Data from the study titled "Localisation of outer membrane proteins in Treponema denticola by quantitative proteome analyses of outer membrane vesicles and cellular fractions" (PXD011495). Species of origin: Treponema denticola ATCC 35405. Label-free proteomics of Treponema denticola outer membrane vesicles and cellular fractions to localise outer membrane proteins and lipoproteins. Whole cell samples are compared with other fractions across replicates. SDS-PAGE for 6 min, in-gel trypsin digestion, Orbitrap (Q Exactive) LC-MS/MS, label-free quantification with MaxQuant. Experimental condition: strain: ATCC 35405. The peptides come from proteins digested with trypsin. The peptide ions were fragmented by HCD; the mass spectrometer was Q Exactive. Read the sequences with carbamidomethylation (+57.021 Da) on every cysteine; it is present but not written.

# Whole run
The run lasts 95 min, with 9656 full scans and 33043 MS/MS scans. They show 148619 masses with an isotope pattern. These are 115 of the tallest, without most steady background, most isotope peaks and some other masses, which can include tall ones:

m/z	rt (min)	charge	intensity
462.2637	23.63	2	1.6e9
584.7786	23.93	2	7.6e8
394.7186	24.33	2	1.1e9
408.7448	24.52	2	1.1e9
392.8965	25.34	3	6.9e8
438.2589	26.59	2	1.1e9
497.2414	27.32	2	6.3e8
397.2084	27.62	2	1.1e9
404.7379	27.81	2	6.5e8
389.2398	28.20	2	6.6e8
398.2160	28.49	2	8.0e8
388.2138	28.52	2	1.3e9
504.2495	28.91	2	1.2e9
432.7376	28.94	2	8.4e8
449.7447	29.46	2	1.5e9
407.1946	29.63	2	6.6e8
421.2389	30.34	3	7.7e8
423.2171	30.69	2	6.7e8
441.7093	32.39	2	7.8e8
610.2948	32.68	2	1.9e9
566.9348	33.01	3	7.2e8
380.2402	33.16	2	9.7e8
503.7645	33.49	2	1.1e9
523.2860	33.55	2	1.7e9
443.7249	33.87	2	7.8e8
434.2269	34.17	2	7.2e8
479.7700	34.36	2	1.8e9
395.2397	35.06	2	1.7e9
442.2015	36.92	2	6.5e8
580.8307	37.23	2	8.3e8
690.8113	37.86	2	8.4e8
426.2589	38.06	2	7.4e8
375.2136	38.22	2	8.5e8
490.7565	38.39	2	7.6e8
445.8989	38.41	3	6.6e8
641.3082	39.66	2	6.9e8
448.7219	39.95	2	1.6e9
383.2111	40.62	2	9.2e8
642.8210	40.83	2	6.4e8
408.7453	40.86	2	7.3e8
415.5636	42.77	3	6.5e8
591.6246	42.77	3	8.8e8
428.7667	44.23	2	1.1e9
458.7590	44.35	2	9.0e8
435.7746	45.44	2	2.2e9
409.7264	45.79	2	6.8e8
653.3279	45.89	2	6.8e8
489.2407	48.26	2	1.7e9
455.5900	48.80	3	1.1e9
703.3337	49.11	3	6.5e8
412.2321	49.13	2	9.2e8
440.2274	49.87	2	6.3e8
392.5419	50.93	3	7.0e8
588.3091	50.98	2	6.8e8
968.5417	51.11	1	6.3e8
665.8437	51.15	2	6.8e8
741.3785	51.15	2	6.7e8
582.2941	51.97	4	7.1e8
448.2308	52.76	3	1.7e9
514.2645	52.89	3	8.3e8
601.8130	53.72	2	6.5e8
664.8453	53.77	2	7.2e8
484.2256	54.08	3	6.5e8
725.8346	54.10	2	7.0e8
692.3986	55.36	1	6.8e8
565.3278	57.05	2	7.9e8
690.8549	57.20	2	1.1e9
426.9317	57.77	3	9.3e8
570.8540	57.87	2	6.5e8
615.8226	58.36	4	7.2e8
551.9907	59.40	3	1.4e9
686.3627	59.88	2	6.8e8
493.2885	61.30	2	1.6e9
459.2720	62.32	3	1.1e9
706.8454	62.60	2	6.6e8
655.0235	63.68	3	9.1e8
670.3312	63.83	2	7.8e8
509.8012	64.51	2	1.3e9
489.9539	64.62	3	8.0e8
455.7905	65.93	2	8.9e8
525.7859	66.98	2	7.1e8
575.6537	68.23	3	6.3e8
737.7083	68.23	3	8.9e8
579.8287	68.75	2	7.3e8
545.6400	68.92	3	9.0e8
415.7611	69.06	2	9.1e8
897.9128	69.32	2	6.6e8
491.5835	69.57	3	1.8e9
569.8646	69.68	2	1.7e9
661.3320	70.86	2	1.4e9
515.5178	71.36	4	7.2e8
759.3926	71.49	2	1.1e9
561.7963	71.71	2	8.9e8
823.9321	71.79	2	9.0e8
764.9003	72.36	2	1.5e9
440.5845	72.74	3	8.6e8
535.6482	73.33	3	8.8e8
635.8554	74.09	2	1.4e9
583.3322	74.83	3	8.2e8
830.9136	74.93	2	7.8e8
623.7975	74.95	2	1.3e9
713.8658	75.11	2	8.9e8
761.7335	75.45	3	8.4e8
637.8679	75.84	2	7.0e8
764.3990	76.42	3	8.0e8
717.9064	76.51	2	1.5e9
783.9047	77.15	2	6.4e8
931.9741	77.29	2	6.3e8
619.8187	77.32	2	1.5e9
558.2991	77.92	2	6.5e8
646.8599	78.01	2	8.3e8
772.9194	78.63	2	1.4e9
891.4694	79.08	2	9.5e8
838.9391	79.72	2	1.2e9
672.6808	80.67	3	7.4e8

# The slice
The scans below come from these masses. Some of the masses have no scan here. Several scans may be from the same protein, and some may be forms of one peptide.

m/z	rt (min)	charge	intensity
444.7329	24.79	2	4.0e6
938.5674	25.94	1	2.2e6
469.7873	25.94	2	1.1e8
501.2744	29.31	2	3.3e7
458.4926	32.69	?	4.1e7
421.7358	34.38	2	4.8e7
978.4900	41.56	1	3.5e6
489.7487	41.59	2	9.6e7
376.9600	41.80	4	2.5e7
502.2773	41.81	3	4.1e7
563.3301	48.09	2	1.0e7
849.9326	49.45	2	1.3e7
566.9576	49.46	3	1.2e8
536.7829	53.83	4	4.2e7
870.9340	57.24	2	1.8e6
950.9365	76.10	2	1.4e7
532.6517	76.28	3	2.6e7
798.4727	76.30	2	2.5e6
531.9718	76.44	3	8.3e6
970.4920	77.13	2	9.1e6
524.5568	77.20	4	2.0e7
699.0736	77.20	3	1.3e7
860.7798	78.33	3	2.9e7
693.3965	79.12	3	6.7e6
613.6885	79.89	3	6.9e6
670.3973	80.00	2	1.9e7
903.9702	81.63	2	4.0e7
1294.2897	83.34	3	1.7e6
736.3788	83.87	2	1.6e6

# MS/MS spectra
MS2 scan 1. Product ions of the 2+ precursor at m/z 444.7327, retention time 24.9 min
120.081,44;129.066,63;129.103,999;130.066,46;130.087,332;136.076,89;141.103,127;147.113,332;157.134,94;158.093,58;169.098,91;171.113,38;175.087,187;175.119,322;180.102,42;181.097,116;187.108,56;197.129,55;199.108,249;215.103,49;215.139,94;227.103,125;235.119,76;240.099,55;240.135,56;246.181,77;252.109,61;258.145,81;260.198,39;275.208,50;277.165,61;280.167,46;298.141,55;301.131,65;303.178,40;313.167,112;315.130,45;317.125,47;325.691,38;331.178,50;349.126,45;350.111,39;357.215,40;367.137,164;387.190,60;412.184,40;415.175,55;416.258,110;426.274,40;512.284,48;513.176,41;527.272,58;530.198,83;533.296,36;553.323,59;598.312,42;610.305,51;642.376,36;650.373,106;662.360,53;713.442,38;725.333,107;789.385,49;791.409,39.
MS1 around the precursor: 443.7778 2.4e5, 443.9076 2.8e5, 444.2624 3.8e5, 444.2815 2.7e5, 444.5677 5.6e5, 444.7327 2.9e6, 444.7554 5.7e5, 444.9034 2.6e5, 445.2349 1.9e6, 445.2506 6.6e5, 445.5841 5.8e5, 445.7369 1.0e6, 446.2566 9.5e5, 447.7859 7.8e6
Explained peaks:
ion	m/z
y1 +K	147.113
y2 +L	260.198
y6	789.385
b2 +VN(deam)	215.103
y1-H2O	129.103
y1-NH3	130.087
b6-NH3	725.333
a2	187.108
imm(Y)	136.076
Peptide call: VN(deam)NHYLK 80%; else VNN(deam)HYLK 15%
The peaks do not settle the modification site.

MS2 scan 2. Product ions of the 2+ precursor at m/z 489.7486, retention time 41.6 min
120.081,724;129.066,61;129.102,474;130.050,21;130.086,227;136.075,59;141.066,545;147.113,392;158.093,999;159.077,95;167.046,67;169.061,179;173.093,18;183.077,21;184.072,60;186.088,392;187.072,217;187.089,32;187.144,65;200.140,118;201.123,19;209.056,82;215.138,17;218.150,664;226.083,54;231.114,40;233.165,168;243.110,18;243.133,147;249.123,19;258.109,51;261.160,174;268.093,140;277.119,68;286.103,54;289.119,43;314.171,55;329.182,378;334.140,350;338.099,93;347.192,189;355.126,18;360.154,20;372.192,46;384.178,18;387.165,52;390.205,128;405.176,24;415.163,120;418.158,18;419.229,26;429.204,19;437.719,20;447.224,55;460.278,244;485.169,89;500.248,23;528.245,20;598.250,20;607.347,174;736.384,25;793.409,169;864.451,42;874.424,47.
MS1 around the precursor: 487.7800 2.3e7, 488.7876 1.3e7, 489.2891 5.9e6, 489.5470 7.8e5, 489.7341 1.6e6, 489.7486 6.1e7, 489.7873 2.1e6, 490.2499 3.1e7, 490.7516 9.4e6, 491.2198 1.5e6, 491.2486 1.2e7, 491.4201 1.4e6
Explained peaks:
ion	m/z
y1 +K	147.113
y2 +A	218.150
y3 +E	347.192
y4 +L	460.278
y5 +F	607.347
y6 +E	736.384
y7 +G	793.409
y8 +A	864.451
b2 +NA	186.088
b3 +G	243.110
y1-H2O	129.102
y1-NH3	130.086
y2-H2O	200.140
y2-NH3	201.123
y3-H2O	329.182
b2-NH3	169.061
b3-NH3	226.083
b4-NH3	355.126
a2	158.093
internal AG	129.066
internal GE-CO	159.077
internal GE	187.072
internal LE-CO	215.138
internal FL-CO	233.165
internal LE	243.133
internal EF-CO	249.123
internal AGE	258.109
internal FL	261.160
internal EF	277.119
internal LEA	314.171
internal GEF	334.140
internal EFL-H2O	372.192
internal EFL	390.205
internal AGEF	405.176
internal GEFL	447.224
imm(F)	120.081
b2 M+1	187.089
Peptide call: NAGEFLEAK 99%

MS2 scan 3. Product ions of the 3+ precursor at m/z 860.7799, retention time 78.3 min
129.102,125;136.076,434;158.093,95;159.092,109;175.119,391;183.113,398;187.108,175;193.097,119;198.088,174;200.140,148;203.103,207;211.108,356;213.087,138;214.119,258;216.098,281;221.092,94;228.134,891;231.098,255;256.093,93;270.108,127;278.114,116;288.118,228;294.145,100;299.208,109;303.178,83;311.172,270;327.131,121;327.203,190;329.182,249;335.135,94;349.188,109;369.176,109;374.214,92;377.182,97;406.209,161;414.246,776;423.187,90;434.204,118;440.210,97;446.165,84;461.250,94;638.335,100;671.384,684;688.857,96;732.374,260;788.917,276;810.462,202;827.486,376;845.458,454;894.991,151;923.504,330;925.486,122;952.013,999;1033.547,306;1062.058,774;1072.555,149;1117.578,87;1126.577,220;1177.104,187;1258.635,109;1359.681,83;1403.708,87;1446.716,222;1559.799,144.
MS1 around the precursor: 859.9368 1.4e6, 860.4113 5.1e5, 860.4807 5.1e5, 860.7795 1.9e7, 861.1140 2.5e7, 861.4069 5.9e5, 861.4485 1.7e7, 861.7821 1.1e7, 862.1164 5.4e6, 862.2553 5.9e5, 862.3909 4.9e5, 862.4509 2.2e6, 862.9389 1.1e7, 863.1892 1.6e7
Explained peaks:
ion	m/z
y1 +R	175.119
y3 +AG	303.178
y4 +A	374.214
y5 +S	461.250
y7 +PL	671.384
y8 +R	827.486
y8++	414.246
y11++ +WFD	638.335
y12++ +T	688.857
y13++ +S	732.374
y14++ +L	788.917
y15++ +I	845.458
y16++ +V	894.991
y17++ +G	923.504
y18++ +G	952.013
y19++ +Y	1033.547
y20++ +G	1062.058
y21++ +E	1126.577
y22++ +T	1177.104
b2 +LN	228.134
b3 +T	329.182
y1-NH3	158.093
y8-NH3	810.462
y9-NH3	925.486
y10-NH3	1072.555
y11-NH3	1258.635
y12-NH3	1359.681
y13-NH3	1446.716
y14-NH3	1559.799
b2-NH3	211.108
b3-H2O	311.172
b4-H2O	440.210
a2	200.140
internal GY-CO	193.097
internal NT-H2O	198.088
internal TE-CO	203.103
internal TE-H2O	213.087
internal GGV	214.119
internal NT	216.098
internal GY	221.092
internal TE	231.098
internal TEG-H2O	270.108
internal GYG	278.114
internal TEG	288.118
internal GGVI	327.203
internal GYGG	335.135
internal YGGV	377.182
imm(Y)	136.076
imm(W)	159.092
Peptide call: LNTEGYGGVILSTWFDRPLSAAGR 99%

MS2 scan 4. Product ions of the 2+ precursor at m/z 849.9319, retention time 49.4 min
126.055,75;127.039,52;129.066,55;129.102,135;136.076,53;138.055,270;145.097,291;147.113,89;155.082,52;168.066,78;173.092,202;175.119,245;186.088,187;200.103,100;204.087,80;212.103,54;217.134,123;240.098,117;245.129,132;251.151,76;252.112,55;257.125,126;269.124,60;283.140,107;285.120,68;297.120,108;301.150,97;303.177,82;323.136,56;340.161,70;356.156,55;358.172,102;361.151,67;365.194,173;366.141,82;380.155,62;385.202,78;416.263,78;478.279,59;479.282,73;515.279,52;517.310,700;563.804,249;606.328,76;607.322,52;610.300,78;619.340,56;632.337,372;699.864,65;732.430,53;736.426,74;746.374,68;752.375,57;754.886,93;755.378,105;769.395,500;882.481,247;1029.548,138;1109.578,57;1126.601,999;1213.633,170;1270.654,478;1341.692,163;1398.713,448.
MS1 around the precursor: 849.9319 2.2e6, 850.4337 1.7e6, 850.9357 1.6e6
Explained peaks:
ion	m/z
y1 +R	175.119
y2 +Q	303.177
y3 +L	416.263
y4 +T	517.310
y5 +D	632.337
y6 +H	769.395
y7 +L	882.481
y8 +F	1029.548
y8++	515.279
y9 +P	1126.601
y9++	563.804
y10 +S	1213.633
y10++	607.322
y11 +G	1270.654
y12 +A	1341.692
y13 +G	1398.713
y13++	699.864
b2 +TA	173.092
b3 +Q	301.150
b4 +G	358.172
y6-NH3	752.375
y9-NH3	1109.578
y14-H2O++	754.886
y14-NH3++	755.378
b2-H2O	155.082
b3-H2O	283.140
b4-H2O	340.161
a2	145.097
internal GA	129.066
internal QG	186.088
internal AQ	200.103
internal PF-CO	217.134
internal PF	245.129
internal LH	251.151
internal AQG	257.125
internal PFLHD	610.300
Peptide call: TAQGAGSPFLHDTLQR 99%

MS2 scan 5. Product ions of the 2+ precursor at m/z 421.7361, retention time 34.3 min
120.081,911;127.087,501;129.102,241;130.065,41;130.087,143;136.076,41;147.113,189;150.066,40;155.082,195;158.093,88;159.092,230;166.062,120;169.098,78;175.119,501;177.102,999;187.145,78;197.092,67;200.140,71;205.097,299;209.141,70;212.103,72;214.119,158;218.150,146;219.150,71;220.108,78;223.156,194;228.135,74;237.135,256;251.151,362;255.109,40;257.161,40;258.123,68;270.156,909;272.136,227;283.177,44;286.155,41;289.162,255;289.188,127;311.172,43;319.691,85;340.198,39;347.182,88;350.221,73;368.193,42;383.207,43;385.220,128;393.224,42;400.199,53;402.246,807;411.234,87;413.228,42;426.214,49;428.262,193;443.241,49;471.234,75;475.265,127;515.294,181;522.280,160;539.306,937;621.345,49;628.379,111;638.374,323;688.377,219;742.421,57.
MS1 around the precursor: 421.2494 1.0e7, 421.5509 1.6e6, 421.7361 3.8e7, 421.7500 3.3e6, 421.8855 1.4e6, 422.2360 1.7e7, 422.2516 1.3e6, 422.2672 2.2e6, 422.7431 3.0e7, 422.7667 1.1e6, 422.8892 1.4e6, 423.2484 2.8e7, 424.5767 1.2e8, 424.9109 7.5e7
Explained peaks:
ion	m/z
y1 +R	175.119
y2 +N	289.162
y3 +L	402.246
y4 +H	539.306
y4++	270.156
y5 +V	638.374
y5++	319.691
y6++ +F	393.224
b2 +GF	205.097
y1-NH3	158.093
y2-NH3	272.136
y3-NH3	385.220
y4-NH3	522.280
y5-NH3	621.345
b3-H2O	286.155
a2	177.102
internal LN-CO	200.140
internal VH-CO	209.141
internal HL-CO	223.156
internal LN	228.135
internal VH	237.135
internal HL	251.151
internal VHL	350.221
imm(F)	120.081
Peptide call: GFVHLNR 99%

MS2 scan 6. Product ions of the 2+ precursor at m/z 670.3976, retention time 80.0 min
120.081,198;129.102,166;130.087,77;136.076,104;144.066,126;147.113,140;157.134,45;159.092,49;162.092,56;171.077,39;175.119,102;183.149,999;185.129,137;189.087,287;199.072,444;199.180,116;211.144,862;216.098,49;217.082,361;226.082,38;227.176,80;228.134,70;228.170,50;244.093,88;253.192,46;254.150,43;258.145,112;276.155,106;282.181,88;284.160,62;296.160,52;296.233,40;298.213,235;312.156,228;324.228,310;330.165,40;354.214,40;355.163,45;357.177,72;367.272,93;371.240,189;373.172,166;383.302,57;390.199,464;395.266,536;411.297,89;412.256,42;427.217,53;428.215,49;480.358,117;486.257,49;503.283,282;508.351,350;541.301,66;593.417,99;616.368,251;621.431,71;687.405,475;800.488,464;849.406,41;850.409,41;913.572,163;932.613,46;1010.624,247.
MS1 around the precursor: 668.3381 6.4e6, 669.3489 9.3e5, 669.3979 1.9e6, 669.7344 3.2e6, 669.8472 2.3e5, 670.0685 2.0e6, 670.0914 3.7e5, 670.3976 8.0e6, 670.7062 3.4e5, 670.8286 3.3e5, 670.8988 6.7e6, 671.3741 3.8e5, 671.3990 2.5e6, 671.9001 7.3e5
Explained peaks:
ion	m/z
y1 +K	147.113
y2 +E	276.155
y3 +N	390.199
y4 +I	503.283
y5 +L	616.368
y6 +A	687.405
y7 +I	800.488
y8 +L	913.572
y9 +P	1010.624
b2 +DT	217.082
b3 +L	330.165
b4 +P	427.217
y1-H2O	129.102
y1-NH3	130.087
y2-H2O	258.145
y3-NH3	373.172
y4-NH3	486.257
b2-H2O	199.072
b3-H2O	312.156
a2	189.087
internal IA-CO	157.134
internal LP-CO	183.149
internal IA	185.129
internal LI-CO	199.180
internal LP	211.144
internal NE-CO	216.098
internal NE-H2O	226.082
internal LI	227.176
internal IN	228.134
internal NE	244.093
internal LIA	298.213
internal LPL	324.228
internal INE	357.177
internal PLIA	395.266
internal LIAL	411.297
internal ALIN	412.256
internal PLIAL	508.351
internal PLIALI	621.431
Peptide call: DTLPLIALINEK 99%

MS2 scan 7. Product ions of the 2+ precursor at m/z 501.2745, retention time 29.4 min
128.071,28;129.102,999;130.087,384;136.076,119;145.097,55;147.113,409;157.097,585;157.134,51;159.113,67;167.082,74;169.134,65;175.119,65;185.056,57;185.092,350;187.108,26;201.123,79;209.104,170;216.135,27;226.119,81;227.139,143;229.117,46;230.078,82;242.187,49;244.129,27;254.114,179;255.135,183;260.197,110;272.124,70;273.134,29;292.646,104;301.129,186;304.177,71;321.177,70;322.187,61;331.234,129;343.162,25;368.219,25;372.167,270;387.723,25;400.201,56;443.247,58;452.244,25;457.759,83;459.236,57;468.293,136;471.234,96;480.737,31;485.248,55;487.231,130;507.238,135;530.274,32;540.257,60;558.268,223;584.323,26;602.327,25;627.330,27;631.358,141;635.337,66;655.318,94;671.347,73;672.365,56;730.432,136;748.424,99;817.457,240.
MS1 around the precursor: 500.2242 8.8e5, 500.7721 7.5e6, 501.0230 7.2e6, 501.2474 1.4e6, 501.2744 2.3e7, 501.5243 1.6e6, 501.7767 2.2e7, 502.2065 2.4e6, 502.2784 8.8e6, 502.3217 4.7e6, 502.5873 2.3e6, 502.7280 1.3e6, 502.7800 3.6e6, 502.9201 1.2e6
Explained peaks:
ion	m/z
y1 +K	147.113
y2 +I	260.197
y3 +A	331.234
y4 +H	468.293
y5 +Y	631.358
y6 +V	730.432
y7 +S	817.457
y8++ +P	457.759
b2 +SP	185.092
b3 +S	272.124
y1-H2O	129.102
y1-NH3	130.087
y2-H2O	242.187
b2-H2O	167.082
b3-H2O	254.114
a2	157.097
a3	244.129
internal SV-CO	159.113
internal SV	187.108
internal HA	209.104
internal YH-CO	273.134
internal YH	301.129
internal HAI	322.187
internal YHA	372.167
internal VYH	400.201
internal VYHA	471.234
internal YHAI	485.248
internal SVYH	487.231
internal PSVYHA	655.318
imm(Y)	136.076
Peptide call: SPSVYHAIK 99%

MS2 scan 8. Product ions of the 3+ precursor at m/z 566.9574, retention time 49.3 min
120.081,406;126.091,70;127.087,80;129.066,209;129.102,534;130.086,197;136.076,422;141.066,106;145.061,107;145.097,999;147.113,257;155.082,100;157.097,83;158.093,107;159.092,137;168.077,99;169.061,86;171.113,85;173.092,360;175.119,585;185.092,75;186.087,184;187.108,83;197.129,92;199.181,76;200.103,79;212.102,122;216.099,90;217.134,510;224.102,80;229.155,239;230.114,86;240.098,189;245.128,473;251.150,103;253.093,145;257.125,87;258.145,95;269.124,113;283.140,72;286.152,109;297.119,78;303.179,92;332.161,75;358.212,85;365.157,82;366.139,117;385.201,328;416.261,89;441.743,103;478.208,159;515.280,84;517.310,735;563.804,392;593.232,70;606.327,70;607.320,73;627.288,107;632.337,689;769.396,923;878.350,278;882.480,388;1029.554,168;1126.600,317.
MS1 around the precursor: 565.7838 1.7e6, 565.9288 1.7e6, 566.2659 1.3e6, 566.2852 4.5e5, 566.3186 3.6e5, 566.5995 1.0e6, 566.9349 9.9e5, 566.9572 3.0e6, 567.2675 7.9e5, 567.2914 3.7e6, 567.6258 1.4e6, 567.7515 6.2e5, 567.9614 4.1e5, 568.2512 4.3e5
The same neutral mass as scan 4, at another charge and at about the same time. Recurring here: scan 4's y5, y6, y7, y8, y8++, y9, y9++ and y10++.
Explained peaks:
ion	m/z
y1 +R	175.119
y2 +Q	303.179
y3 +L	416.261
y4 +T	517.310
y5 +D	632.337
y6 +H	769.396
y6++	385.201
y7 +L	882.480
y7++	441.743
y8 +F	1029.554
y8++	515.280
y9 +P	1126.600
y9++	563.804
y10++ +S	607.320
b2 +TA	173.092
y1-NH3	158.093
y2-NH3	286.152
b2-H2O	155.082
b3-H2O	283.140
a2	145.097
internal GA	129.066
internal GS	145.061
internal SP-CO	157.097
internal SP	185.092
internal QG	186.087
internal AQ	200.103
internal AGS	216.099
internal PF-CO	217.134
internal PF	245.128
internal LH	251.150
internal HD	253.093
internal AQG	257.125
internal SPF	332.161
internal PFL	358.212
imm(F)	120.081
Peptide call: TAQGAGSPFLHDTLQR 99%

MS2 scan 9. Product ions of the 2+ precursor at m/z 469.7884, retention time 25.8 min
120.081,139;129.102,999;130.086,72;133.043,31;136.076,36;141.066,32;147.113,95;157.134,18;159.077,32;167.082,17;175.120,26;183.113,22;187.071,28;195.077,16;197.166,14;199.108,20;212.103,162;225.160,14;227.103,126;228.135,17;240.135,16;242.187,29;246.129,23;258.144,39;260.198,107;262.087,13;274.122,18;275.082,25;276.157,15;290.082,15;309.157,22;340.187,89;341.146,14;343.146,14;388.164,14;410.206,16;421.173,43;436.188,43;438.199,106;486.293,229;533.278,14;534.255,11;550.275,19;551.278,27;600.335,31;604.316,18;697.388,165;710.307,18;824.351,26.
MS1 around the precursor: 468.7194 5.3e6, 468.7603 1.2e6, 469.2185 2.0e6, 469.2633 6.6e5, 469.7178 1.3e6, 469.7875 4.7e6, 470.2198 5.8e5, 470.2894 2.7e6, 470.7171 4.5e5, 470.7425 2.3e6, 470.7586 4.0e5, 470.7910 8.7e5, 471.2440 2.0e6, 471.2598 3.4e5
Explained peaks:
ion	m/z
y1 +K	147.113
y2 +I	260.198
y4 +PE	486.293
y5 +N	600.335
y6 +P	697.388
b2 +IK	242.187
y1-H2O	129.102
y1-NH3	130.086
b2-NH3	225.160
internal PNP	309.157
internal PEI	340.187
internal NPE	341.146
internal PNPE	438.199
Peptide call: IKPNPEIK 99%

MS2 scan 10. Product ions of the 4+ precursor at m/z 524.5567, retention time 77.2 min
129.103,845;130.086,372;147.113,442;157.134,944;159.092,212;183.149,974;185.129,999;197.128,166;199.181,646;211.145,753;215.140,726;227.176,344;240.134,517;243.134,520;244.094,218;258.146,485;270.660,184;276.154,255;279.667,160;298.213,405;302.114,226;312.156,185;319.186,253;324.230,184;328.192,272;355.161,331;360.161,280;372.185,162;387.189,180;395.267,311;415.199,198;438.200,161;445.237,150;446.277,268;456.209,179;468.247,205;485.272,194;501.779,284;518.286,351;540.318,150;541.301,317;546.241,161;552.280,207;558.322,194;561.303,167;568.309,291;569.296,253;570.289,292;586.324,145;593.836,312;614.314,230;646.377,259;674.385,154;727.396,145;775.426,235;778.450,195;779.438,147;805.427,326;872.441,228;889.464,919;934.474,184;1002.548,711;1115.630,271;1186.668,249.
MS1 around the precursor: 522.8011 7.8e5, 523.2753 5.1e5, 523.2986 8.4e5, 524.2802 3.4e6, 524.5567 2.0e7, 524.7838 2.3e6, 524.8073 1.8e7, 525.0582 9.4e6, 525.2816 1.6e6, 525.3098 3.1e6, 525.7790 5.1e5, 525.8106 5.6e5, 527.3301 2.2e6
Explained peaks:
ion	m/z
y1 +K	147.113
y2 +E	276.154
y4 +LE	518.286
y5 +K	646.377
y6 +E	775.426
y7 +N	889.464
y7++	445.237
y8 +I	1002.548
y8++	501.779
y9 +L	1115.630
y9++	558.322
y10 +A	1186.668
y10++	593.836
b3 +QKD	372.185
b5 +TL	586.324
y1-H2O	129.103
y1-NH3	130.086
y2-H2O	258.146
y3-H2O	387.189
y7-NH3	872.441
b2-NH3	240.134
b3-NH3	355.161
b4-NH3	456.209
b5-H2O	568.309
b5-NH3	569.296
b7-H2O	778.450
b7-NH3	779.438
b8-H2O++	446.277
internal LIA	298.213
internal LPL	324.230
internal PLIA	395.267
internal INEK	485.272
Peptide call: QKDTLPLIALINEKLEEK 99%

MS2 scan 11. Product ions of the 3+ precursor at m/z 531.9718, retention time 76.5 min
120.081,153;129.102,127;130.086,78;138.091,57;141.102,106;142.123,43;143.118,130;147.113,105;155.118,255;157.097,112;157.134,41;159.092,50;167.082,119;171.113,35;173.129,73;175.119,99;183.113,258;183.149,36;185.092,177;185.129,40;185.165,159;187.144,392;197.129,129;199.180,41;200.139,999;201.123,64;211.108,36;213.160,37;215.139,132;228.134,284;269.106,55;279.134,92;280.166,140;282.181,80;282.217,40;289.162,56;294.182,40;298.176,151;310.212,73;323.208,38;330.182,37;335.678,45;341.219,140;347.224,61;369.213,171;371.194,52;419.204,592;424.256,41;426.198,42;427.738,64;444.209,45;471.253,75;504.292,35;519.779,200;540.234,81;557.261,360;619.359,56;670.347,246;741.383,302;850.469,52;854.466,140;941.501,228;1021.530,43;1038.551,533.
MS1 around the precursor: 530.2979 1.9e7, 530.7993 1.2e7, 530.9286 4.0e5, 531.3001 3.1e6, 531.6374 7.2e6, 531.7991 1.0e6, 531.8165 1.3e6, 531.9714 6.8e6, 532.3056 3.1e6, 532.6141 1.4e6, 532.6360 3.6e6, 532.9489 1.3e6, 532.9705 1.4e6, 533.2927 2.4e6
Explained peaks:
ion	m/z
y1 +R	175.119
y2 +N	289.162
y4 +HM	557.261
y4++	279.134
y5 +I	670.347
y5++	335.678
y6 +A	741.383
y6++	371.194
y7 +L	854.466
y7++	427.738
y8 +S	941.501
y8++	471.253
y9 +P	1038.551
y9++	519.779
b2 +NL	228.134
b3 +L	341.219
y4-NH3	540.234
y9-NH3	1021.530
b2-NH3	211.108
b3-H2O	323.208
b4-H2O	424.256
a2	200.139
internal PS-CO	157.097
internal LA-CO	157.134
internal PS-H2O	167.082
internal SL-CO	173.129
internal SL-H2O	183.113
internal PS	185.092
internal LA	185.129
internal LT-CO	187.144
internal LT-H2O	197.129
internal SL	201.123
internal LT	215.139
internal HM	269.106
internal IPS-H2O	280.166
internal IPS	298.176
internal PSLA	369.213
internal PSLAIH	619.359
Peptide call: NLLTIPSLAIHMNR with an M+1 precursor 99%

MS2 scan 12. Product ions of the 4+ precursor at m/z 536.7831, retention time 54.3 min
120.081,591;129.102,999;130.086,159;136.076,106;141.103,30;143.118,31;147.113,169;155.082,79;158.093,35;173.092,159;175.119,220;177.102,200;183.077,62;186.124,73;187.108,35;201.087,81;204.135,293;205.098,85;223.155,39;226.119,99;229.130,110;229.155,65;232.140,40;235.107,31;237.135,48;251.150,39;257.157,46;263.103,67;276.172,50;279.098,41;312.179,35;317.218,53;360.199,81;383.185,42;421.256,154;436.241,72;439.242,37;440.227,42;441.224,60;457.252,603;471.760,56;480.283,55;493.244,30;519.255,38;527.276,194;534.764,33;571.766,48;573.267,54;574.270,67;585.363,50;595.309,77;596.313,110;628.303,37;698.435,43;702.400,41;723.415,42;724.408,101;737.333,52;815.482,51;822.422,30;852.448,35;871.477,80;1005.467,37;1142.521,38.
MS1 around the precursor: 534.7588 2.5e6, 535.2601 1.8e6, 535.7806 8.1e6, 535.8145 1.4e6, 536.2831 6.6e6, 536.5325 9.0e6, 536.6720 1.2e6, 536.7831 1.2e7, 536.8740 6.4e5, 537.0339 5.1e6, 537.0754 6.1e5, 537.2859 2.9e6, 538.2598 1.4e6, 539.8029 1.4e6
Explained peaks:
ion	m/z
y1 +R	175.119
y2 +G	232.140
y3 +Q	360.199
y4 +P	457.252
y4++	229.130
y6 +LK	698.435
b2 +GF	205.098
b4 +VH	441.224
b9++	534.764
b15+++	595.309
y1-NH3	158.093
y4-H2O	439.242
y4-NH3	440.227
a2	177.102
a3	276.172
imm(F)	120.081
Peptide call: GFVHLNREDTFELKPQGR with an M+1 precursor 90%

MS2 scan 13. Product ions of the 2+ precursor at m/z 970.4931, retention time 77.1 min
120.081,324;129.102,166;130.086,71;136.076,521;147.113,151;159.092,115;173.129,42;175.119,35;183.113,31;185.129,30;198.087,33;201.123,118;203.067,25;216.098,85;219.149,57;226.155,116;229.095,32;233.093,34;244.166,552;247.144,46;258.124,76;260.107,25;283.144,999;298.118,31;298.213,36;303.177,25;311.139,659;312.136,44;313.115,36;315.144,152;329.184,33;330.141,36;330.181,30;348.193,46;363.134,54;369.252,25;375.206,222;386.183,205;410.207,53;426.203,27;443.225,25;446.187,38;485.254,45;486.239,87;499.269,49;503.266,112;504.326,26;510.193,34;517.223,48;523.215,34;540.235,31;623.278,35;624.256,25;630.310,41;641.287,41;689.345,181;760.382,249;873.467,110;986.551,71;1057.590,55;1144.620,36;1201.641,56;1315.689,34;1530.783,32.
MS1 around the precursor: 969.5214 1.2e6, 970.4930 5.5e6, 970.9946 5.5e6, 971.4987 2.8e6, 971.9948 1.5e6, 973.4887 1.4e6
Explained peaks:
ion	m/z
y1 +K	147.113
y2 +P	244.166
y3 +M	375.206
y4 +Q	503.266
y5 +W	689.345
y6 +A	760.382
y7 +I	873.467
y8 +L	986.551
y9 +A	1057.590
y10 +S	1144.620
y11 +G	1201.641
y12 +N	1315.689
y14 +TN	1530.783
b2 +YF	311.139
b3 +V	410.207
y1-H2O	129.102
y1-NH3	130.086
y2-H2O	226.155
y4-H2O	485.254
y4-NH3	486.239
a2	283.144
internal VT-CO	173.129
internal VT-H2O	183.113
internal AL	185.129
internal TN-H2O	198.087
internal VT	201.123
internal TN	216.098
internal FV-CO	219.149
internal NN	229.095
internal FV	247.144
internal AW	258.124
internal QM	260.107
internal ALI	298.213
internal WQ	315.144
internal GSAL	329.184
internal TNN	330.141
internal FVT-H2O	330.181
internal FVT	348.193
internal ALIA	369.252
internal AWQ	386.183
internal WQM	446.187
internal IAWQ	499.269
internal AWQM	517.223
imm(F)	120.081
imm(Y)	136.076
imm(W)	159.092
Peptide call: YFVTNNGSALIAWQMPK 99%

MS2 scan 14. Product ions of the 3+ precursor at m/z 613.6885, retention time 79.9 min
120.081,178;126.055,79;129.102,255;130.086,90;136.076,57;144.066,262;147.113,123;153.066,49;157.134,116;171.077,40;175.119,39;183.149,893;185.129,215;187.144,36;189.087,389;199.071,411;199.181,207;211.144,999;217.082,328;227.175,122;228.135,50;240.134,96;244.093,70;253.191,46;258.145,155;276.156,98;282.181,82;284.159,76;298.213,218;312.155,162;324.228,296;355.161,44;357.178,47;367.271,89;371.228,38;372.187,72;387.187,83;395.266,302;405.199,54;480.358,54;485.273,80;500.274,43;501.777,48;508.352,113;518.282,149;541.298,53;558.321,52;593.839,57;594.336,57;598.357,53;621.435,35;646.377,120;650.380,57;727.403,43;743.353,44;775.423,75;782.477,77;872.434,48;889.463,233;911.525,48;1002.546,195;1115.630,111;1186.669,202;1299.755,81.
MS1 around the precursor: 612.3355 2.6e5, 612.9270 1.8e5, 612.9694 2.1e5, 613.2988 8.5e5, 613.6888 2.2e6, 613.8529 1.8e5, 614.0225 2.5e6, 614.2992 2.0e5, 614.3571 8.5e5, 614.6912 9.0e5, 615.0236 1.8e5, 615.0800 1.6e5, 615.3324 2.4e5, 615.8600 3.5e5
Against scan 10, this peptide measures about 256.15 Da lighter. Recurring here: that scan's y6, y7, y8, y8++, y9, y9++, y10 and y10++.
Explained peaks:
ion	m/z
y1 +K	147.113
y2 +E	276.156
y3 +E	405.199
y4 +L	518.282
y5 +K	646.377
y6 +E	775.423
y7 +N	889.463
y8 +I	1002.546
y8++	501.777
y9 +L	1115.630
y9++	558.321
y10 +A	1186.669
y10++	593.839
y11 +I	1299.755
y11++	650.380
b2 +DT	217.082
y1-H2O	129.102
y1-NH3	130.086
y2-H2O	258.145
y3-H2O	387.187
y4-H2O	500.274
y7-NH3	872.434
b2-H2O	199.071
b3-H2O	312.155
a2	189.087
internal LIA	298.213
internal LPL	324.228
internal INE	357.178
internal EKL	371.228
internal NEK	372.187
internal PLIA	395.266
internal INEK	485.273
internal PLIAL	508.352
internal PLIALI	621.435
y10++ M+1	594.336
Peptide call: DTLPLIALINEKLEEK 99%

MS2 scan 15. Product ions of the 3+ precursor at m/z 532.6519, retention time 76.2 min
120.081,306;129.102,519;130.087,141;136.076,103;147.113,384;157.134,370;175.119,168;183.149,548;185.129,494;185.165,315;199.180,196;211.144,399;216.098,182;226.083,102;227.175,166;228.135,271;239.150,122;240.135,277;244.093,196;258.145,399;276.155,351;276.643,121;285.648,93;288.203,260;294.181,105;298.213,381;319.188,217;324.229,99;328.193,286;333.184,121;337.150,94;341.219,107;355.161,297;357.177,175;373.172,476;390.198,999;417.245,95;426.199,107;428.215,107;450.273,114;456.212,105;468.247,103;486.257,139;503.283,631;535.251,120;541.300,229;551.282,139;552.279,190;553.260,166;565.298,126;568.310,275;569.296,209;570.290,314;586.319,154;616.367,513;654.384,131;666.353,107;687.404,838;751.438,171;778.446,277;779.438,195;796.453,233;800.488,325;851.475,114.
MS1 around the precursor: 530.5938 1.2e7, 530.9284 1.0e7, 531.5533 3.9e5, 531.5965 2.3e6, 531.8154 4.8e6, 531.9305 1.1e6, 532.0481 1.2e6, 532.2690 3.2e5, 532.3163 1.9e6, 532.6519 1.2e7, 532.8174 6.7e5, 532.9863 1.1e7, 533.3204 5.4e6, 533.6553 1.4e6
Compared with scan 6, the neutral mass is about 256.15 Da heavier. The peaks in common include scan 6's y1, y2, y3, y4, y5, y6 and y7. Moved by the same mass: scan 6's b3 to 586.319 (b5 here).
Explained peaks:
ion	m/z
y1 +K	147.113
y2 +E	276.155
y3 +N	390.198
y4 +I	503.283
y5 +L	616.367
y6 +A	687.404
y7 +I	800.488
b5	586.319
b7 +PL	796.453
y1-H2O	129.102
y1-NH3	130.087
y2-H2O	258.145
y3-NH3	373.172
y4-NH3	486.257
b2-H2O	239.150
b2-NH3	240.135
b2-H2O++	120.081
b3-NH3	355.161
b4-NH3	456.212
b5-H2O	568.310
b5-NH3	569.296
b6-NH3	666.353
b6-H2O++	333.184
b7-H2O	778.446
b7-NH3	779.438
internal IA-CO	157.134
internal LP-CO	183.149
internal IA	185.129
internal LI-CO	199.180
internal LP	211.144
internal NE-CO	216.098
internal NE-H2O	226.083
internal LI	227.175
internal IN	228.135
internal NE	244.093
internal LIA	298.213
internal LPL	324.229
internal LIN	341.219
internal INE	357.177
Peptide call: QKDTLPLIALINEK 99%

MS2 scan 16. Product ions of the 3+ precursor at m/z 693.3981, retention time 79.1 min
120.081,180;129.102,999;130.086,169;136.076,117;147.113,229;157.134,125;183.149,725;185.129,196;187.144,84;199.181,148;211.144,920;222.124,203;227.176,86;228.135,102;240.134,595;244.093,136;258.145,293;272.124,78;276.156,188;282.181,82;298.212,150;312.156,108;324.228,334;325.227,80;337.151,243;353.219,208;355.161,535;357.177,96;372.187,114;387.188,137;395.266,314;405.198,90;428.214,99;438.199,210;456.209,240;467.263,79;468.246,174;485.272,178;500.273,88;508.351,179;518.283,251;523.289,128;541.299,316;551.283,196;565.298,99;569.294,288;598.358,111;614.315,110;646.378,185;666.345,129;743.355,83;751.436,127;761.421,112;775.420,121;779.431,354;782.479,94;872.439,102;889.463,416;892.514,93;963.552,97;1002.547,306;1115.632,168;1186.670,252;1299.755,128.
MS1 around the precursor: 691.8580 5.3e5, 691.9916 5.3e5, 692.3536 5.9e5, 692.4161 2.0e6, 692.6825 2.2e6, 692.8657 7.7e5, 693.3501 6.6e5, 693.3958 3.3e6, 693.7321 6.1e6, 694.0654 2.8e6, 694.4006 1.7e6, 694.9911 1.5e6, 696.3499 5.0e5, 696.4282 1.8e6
Relative to scan 10, this peptide measures about 17.03 Da lighter. The peaks in common include that scan's y2, y4, y5, y6, y7, y8, y9 and y10. Moved by the same mass: scan 10's b3 to 355.161, b5 to 569.294.
Explained peaks:
ion	m/z
y1 +K	147.113
y2 +E	276.156
y3 +E	405.198
y4 +L	518.283
y5 +K	646.378
y6 +E	775.420
y7 +N	889.463
y8 +I	1002.547
y9 +L	1115.632
y10 +A	1186.670
y11 +I	1299.755
b2 +(pyro)-QK	240.134
b3 +D	355.161
b4 +T	456.209
b5 +L	569.294
b6 +P	666.345
b7 +L	779.431
b8 +I	892.514
b9 +A	963.552
y1-H2O	129.102
y1-NH3	130.086
y2-H2O	258.145
y3-H2O	387.188
y4-H2O	500.273
y7-NH3	872.439
b2-H2O	222.124
b3-H2O	337.151
b4-H2O	438.199
b5-H2O	551.283
b7-H2O	761.421
a4	428.214
a5	541.299
a7	751.436
internal IA-CO	157.134
internal LP-CO	183.149
internal IA	185.129
internal LI-CO	199.181
internal LP	211.144
internal LI	227.176
internal IN	228.135
internal NE	244.093
internal LIA	298.212
internal LPL	324.228
internal INE	357.177
internal NEK	372.187
internal PLIA	395.266
internal INEK	485.272
internal PLIAL	508.351
Peptide call: (pyro)-QKDTLPLIALINEKLEEK 99%

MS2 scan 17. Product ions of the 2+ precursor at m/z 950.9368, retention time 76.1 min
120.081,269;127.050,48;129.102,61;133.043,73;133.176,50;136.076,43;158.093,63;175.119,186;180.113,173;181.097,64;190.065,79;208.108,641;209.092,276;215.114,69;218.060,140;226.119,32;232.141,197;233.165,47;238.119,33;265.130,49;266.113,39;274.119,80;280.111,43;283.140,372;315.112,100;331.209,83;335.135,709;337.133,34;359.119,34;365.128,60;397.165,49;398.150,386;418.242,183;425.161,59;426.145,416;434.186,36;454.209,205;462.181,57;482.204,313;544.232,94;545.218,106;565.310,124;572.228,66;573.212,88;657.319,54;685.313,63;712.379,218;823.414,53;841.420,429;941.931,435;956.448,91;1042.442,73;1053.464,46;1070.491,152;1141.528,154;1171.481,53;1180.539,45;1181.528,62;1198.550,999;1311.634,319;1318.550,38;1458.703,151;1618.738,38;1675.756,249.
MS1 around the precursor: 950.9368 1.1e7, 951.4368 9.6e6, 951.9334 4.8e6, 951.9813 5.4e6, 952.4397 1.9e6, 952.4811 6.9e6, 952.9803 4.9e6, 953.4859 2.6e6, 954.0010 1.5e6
Explained peaks:
ion	m/z
y1 +R	175.119
y2 +G	232.141
y3 +V	331.209
y4 +S	418.242
y5 +F	565.310
y6 +F	712.379
y7 +E	841.420
y8 +D	956.448
y9 +N	1070.491
y10 +A	1141.528
y11 +G	1198.550
y12 +I	1311.634
y13 +F	1458.703
y14 +C	1618.738
y15 +G	1675.756
b2 +QP	226.119
b3 +G	283.140
y1-NH3	158.093
y2-NH3	215.114
y7-H2O	823.414
y9-NH3	1053.464
y11-H2O	1180.539
y11-NH3	1181.528
b2-H2O	208.108
b2-NH3	209.092
b3-H2O	265.130
b3-NH3	266.113
b4-H2O	425.161
b4-NH3	426.145
b5-H2O	572.228
b5-NH3	573.212
b6-H2O	685.313
b10-H2O	1042.442
b11-H2O	1171.481
b12-H2O	1318.550
prec-H2O++	941.931
internal GC-CO	190.065
internal GC	218.060
internal PGC	315.112
internal NDE	359.119
internal GCF	365.128
internal PGCF	462.181
imm(F)	120.081
imm(C(cam))	133.043
Peptide call: QPGCFIGANDEFFSVGR 99%

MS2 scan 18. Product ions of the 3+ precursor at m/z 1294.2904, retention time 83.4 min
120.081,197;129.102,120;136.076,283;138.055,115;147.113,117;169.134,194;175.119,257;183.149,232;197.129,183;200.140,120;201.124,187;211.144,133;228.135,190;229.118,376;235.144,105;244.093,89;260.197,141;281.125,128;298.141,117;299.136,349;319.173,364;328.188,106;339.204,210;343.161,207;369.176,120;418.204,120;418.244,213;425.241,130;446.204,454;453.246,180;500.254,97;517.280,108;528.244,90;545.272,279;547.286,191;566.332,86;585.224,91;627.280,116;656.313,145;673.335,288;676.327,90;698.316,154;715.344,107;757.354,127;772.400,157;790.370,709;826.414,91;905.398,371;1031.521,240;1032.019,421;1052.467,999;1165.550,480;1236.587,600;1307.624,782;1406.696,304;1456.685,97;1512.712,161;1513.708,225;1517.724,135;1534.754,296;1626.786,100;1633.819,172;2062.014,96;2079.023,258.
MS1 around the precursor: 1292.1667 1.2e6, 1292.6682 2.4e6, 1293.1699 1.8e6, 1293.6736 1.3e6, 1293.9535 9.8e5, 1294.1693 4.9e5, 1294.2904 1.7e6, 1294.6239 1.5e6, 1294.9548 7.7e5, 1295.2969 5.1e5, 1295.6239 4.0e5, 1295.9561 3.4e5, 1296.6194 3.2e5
Explained peaks:
ion	m/z
y1 +R	175.119
y3 +GS	319.173
y4 +V	418.244
y5 +E	547.286
y6 +E	676.327
y7 +N	790.370
y8 +D	905.398
y9 +F	1052.467
y10 +I	1165.550
y11 +A	1236.587
y12 +A	1307.624
y13 +V	1406.696
y14 +Q	1534.754
y15 +V	1633.819
y19	2079.023
b2 +ID	229.118
b3 +N	343.161
b7	715.344
y14-NH3	1517.724
b6-NH3	627.280
b7-NH3	698.316
a2	201.124
internal LP-CO	183.149
internal NL-CO	200.140
internal LP	211.144
internal NL	228.135
internal NE	244.093
internal PSN-H2O	281.125
internal PSN	299.136
internal PSNF	446.204
internal PSNFV	545.272
internal PSNFVQ	673.335
imm(F)	120.081
Peptide call: IDNLGMACASIDALGDALPSNFVQVAAIFDNEEVGSR with an M+1 precursor 98%

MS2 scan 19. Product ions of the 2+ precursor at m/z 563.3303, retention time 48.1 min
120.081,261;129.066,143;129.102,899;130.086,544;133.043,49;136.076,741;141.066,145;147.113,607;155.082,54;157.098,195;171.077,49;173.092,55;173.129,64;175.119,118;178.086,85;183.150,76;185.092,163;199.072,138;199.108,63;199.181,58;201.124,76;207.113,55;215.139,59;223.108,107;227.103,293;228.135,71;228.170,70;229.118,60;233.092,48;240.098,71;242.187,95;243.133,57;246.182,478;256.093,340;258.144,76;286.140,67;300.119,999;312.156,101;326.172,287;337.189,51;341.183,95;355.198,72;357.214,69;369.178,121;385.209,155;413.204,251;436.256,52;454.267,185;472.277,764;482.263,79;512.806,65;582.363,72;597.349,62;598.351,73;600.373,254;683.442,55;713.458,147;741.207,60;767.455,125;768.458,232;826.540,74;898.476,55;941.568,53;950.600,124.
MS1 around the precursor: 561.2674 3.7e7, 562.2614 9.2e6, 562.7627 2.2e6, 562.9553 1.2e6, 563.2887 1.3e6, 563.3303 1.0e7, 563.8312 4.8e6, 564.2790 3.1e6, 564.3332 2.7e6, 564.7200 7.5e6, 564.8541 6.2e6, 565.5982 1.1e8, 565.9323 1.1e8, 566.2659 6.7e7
Explained peaks:
ion	m/z
y1 +K	147.113
y2 +V	246.182
y4 +PE	472.277
y5 +K	600.373
y6 +L	713.458
y7 +L	826.540
y8 +D	941.568
b2 +(+26)-TG	185.092
b3 +D	300.119
b4 +L	413.204
y1-H2O	129.102
y1-NH3	130.086
y2-H2O	228.170
y3-H2O	357.214
y4-H2O	454.267
y5-H2O	582.363
a2	157.098
a4	385.209
internal PE-CO	199.108
internal DL-CO	201.124
internal PE	227.103
internal DL	229.118
internal LK	242.187
internal GDL	286.140
internal PEV	326.172
internal KPE-H2O	337.189
internal KPE	355.198
Peptide call: (+26)-TGDLLKPEVK 85%; else none of these 15%

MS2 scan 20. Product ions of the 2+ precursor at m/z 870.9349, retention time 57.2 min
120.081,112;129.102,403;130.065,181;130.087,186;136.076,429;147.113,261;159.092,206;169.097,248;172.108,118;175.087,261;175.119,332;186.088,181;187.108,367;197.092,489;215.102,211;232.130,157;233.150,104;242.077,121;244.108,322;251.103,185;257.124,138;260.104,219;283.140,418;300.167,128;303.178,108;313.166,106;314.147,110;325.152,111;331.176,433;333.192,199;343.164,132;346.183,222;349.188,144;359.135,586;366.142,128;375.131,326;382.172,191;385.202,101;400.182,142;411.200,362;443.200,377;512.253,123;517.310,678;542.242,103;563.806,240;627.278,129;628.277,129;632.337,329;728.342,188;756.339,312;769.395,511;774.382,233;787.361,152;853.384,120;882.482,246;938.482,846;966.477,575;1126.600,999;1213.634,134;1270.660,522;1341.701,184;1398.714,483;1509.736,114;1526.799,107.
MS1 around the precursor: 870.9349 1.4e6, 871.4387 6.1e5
Compared with scan 8, the neutral mass is about 42.00 Da heavier. Recurring here: scan 8's y1, y2, y4, y5, y6, y7, y9 and y9++. Shifted by that mass: that scan's b2 to 215.102.
Explained peaks:
ion	m/z
y1 +R	175.119
y2 +Q	303.178
y4 +TL	517.310
y5 +D	632.337
y6 +H	769.395
y7 +L	882.482
y9 +PF	1126.600
y9++	563.806
y10 +S	1213.634
y11 +G	1270.660
y12 +A	1341.701
y13 +G	1398.714
b2 +(ac)-TA	215.102
b3 +Q	343.164
b4 +G	400.182
y14-NH3	1509.736
b2-H2O	197.092
b3-H2O	325.152
b4-H2O	382.172
a2	187.108
internal GAG	186.088
internal AQG	257.124
internal QGAG	314.147
imm(F)	120.081
Peptide call: (ac)-TAQGAGSPFLHDTLQR 85%; else none of these 15%

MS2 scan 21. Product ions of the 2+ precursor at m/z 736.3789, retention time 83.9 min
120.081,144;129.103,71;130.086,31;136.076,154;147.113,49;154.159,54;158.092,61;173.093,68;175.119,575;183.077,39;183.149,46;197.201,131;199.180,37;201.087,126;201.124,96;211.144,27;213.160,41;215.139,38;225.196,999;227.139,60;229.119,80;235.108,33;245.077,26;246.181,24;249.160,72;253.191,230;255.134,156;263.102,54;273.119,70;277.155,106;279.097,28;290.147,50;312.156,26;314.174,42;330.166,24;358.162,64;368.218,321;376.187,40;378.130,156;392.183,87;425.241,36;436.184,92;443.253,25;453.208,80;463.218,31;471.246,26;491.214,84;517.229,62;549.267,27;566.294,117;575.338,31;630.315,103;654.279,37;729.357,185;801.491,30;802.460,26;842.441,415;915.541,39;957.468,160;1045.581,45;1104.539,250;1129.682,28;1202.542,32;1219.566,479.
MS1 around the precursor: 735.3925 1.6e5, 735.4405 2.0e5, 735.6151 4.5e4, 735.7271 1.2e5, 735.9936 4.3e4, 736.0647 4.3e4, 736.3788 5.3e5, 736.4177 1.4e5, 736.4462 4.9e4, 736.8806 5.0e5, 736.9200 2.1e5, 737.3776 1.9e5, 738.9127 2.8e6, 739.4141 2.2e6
Explained peaks:
ion	m/z
y1 +R	175.119
y2 +D	290.147
y3 +Y	453.208
y4 +L	566.294
y5 +Y	729.357
y6 +L	842.441
y7 +D	957.468
y8 +F	1104.539
y9 +D	1219.566
b2 +(+26)-IL	253.191
b3 +D	368.218
b5 +FD	630.315
y1-NH3	158.092
y2-NH3	273.119
y3-NH3	436.184
y4-NH3	549.267
y9-NH3	1202.542
a2	225.196
internal LD-CO	201.124
internal LD	229.119
internal DF-CO	235.108
internal LY-CO	249.160
internal DF	263.102
internal LY	277.155
internal YD	279.097
internal LDF	376.187
internal DFD	378.130
internal DLY	392.183
internal LDFD	491.214
imm(F)	120.081
imm(Y)	136.076
Peptide call: (+26)-ILDFDLYLYDR 80%; else none of these 20%

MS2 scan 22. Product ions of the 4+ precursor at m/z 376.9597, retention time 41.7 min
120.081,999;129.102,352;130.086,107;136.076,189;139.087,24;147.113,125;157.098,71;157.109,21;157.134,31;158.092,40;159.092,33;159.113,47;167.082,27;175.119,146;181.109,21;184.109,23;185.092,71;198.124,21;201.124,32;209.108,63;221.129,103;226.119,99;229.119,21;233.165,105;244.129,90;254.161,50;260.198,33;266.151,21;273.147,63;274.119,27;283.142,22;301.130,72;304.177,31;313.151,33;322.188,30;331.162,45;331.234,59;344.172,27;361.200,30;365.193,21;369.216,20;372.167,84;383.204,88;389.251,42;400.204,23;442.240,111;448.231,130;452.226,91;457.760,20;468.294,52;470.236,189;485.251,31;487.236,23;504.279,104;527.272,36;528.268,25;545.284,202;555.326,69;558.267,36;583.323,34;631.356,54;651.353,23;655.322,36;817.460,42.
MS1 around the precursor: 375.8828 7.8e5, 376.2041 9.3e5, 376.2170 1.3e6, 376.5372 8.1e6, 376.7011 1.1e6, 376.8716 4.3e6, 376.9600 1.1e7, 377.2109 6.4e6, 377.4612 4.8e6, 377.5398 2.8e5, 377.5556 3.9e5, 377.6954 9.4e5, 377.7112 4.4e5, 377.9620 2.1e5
Compared with scan 7, this peptide measures about 503.28 Da heavier. Shared peaks include that scan's y1, y2, y3, y4, y5, y7 and y8++.
Explained peaks:
ion	m/z
y1 +K	147.113
y2 +I	260.198
y3 +A	331.234
y4 +H	468.294
y5 +Y	631.356
y7 +SV	817.460
y8++ +P	457.760
b4	504.279
y1-H2O	129.102
y1-NH3	130.086
b4-NH3++	244.129
a2	233.165
internal DKS-H2O	313.151
internal HAI	322.188
internal DKS	331.162
internal YHA	372.167
internal YHAI	485.251
internal PSVYHA	655.322
imm(F)	120.081
imm(Y)	136.076
Peptide call: FIDKSPSVYHAIK 99%
Likely also present: RPESLPSWR [z=3] - y1 175.119, b2 254.161, y2 361.200, b3 383.204, y3 448.231, b4 470.236, y4 545.284, b5 583.323

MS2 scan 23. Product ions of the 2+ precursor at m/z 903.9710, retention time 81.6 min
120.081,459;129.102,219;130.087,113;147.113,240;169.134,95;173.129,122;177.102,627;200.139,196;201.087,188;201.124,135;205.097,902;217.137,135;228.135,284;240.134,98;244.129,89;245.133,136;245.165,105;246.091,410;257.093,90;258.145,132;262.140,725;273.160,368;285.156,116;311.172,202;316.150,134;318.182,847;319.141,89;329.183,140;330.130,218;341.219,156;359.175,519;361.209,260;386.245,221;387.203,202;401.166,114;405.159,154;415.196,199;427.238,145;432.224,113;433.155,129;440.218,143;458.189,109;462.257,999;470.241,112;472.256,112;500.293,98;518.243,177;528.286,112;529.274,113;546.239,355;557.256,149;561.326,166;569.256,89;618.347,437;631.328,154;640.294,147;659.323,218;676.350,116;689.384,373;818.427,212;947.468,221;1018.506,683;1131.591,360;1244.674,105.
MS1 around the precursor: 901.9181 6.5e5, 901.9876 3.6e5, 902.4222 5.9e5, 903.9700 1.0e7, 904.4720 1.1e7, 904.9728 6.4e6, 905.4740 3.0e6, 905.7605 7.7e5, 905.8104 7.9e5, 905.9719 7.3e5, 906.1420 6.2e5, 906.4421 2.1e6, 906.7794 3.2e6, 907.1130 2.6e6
Explained peaks:
ion	m/z
y1 +K	147.113
y2 +D	262.140
y3 +V	361.209
y4 +T	462.257
y5 +V	561.326
y6 +G	618.347
y7 +A	689.384
y8 +E	818.427
y9 +E	947.468
y10 +A	1018.506
y11 +I	1131.591
y12 +L	1244.674
b2 +GF	205.097
b3 +L	318.182
b6 +MNL	676.350
y1-H2O	129.102
y1-NH3	130.087
y2-H2O	244.129
b5-NH3	546.239
b6-NH3	659.323
a2	177.102
internal VT-CO	173.129
internal NL-CO	200.139
internal AE	201.087
internal VT	201.124
internal LM-CO	217.137
internal NL	228.135
internal GVT-H2O	240.134
internal LM	245.133
internal MN	246.091
internal GVT	258.145
internal TVD	316.150
internal AGVT	329.183
internal AEE	330.130
internal NLI	341.219
internal LMN	359.175
internal AEEA	401.166
internal LMNL	472.256
imm(F)	120.081
Peptide call: GFLMNLIAEEAGVTVDK 99%

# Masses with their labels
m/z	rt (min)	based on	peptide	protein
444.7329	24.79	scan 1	VN(deam)NHYLK (site uncertain)	M18 family aminopeptidase (Q73PH0)
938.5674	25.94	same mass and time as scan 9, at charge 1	IKPNPEIK	M18 family aminopeptidase (Q73PH0)
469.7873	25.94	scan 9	IKPNPEIK	M18 family aminopeptidase (Q73PH0)
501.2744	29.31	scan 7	SPSVYHAIK	M18 family aminopeptidase (Q73PH0)
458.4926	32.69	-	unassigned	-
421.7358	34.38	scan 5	GFVHLNR	M18 family aminopeptidase (Q73PH0)
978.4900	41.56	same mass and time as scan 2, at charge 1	NAGEFLEAK	M18 family aminopeptidase (Q73PH0)
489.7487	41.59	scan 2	NAGEFLEAK	M18 family aminopeptidase (Q73PH0)
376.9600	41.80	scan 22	FIDKSPSVYHAIK	M18 family aminopeptidase (Q73PH0)
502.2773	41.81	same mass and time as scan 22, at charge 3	FIDKSPSVYHAIK	M18 family aminopeptidase (Q73PH0)
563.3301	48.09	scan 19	(+26)-TGDLLKPEVK	M18 family aminopeptidase (Q73PH0)
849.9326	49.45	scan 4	TAQGAGSPFLHDTLQR	M18 family aminopeptidase (Q73PH0)
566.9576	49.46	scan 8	TAQGAGSPFLHDTLQR	M18 family aminopeptidase (Q73PH0)
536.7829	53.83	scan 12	GFVHLNREDTFELKPQGR with an M+1 precursor	M18 family aminopeptidase (Q73PH0)
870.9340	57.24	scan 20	(ac)-TAQGAGSPFLHDTLQR	M18 family aminopeptidase (Q73PH0)
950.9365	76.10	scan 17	QPGCFIGANDEFFSVGR	M18 family aminopeptidase (Q73PH0)
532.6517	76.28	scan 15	QKDTLPLIALINEK	M18 family aminopeptidase (Q73PH0)
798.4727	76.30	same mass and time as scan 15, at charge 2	QKDTLPLIALINEK	M18 family aminopeptidase (Q73PH0)
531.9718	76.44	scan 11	NLLTIPSLAIHMNR with an M+1 precursor	M18 family aminopeptidase (Q73PH0)
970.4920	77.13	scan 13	YFVTNNGSALIAWQMPK	M18 family aminopeptidase (Q73PH0)
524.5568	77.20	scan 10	QKDTLPLIALINEKLEEK	M18 family aminopeptidase (Q73PH0)
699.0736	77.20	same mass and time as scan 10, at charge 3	QKDTLPLIALINEKLEEK	M18 family aminopeptidase (Q73PH0)
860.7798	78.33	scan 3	LNTEGYGGVILSTWFDRPLSAAGR	M18 family aminopeptidase (Q73PH0)
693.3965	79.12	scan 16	(pyro)-QKDTLPLIALINEKLEEK	M18 family aminopeptidase (Q73PH0)
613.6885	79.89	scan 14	DTLPLIALINEKLEEK	M18 family aminopeptidase (Q73PH0)
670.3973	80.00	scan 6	DTLPLIALINEK	M18 family aminopeptidase (Q73PH0)
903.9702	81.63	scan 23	GFLMNLIAEEAGVTVDK	M18 family aminopeptidase (Q73PH0)
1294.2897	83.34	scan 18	IDNLGMACASIDALGDALPSNFVQVAAIFDNEEVGSR with an M+1 precursor	M18 family aminopeptidase (Q73PH0)
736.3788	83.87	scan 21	(+26)-ILDFDLYLYDR (uncertain)	M18 family aminopeptidase (Q73PH0), if the peptide is right

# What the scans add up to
- Scans 1, 2, 3, 4, 5, 6, 7, 8, 9, 10, 11, 12, 13, 14, 15, 16, 17, 18, 19, 20, 22 and 23: 19 peptides of M18 family aminopeptidase (TDE_0829, Q73PH0). These scans cover residues 10-66, 88-126, 131-140, 147-160, 171-205 and 217-286 of its 430 residues. Scan 21 may belong here too.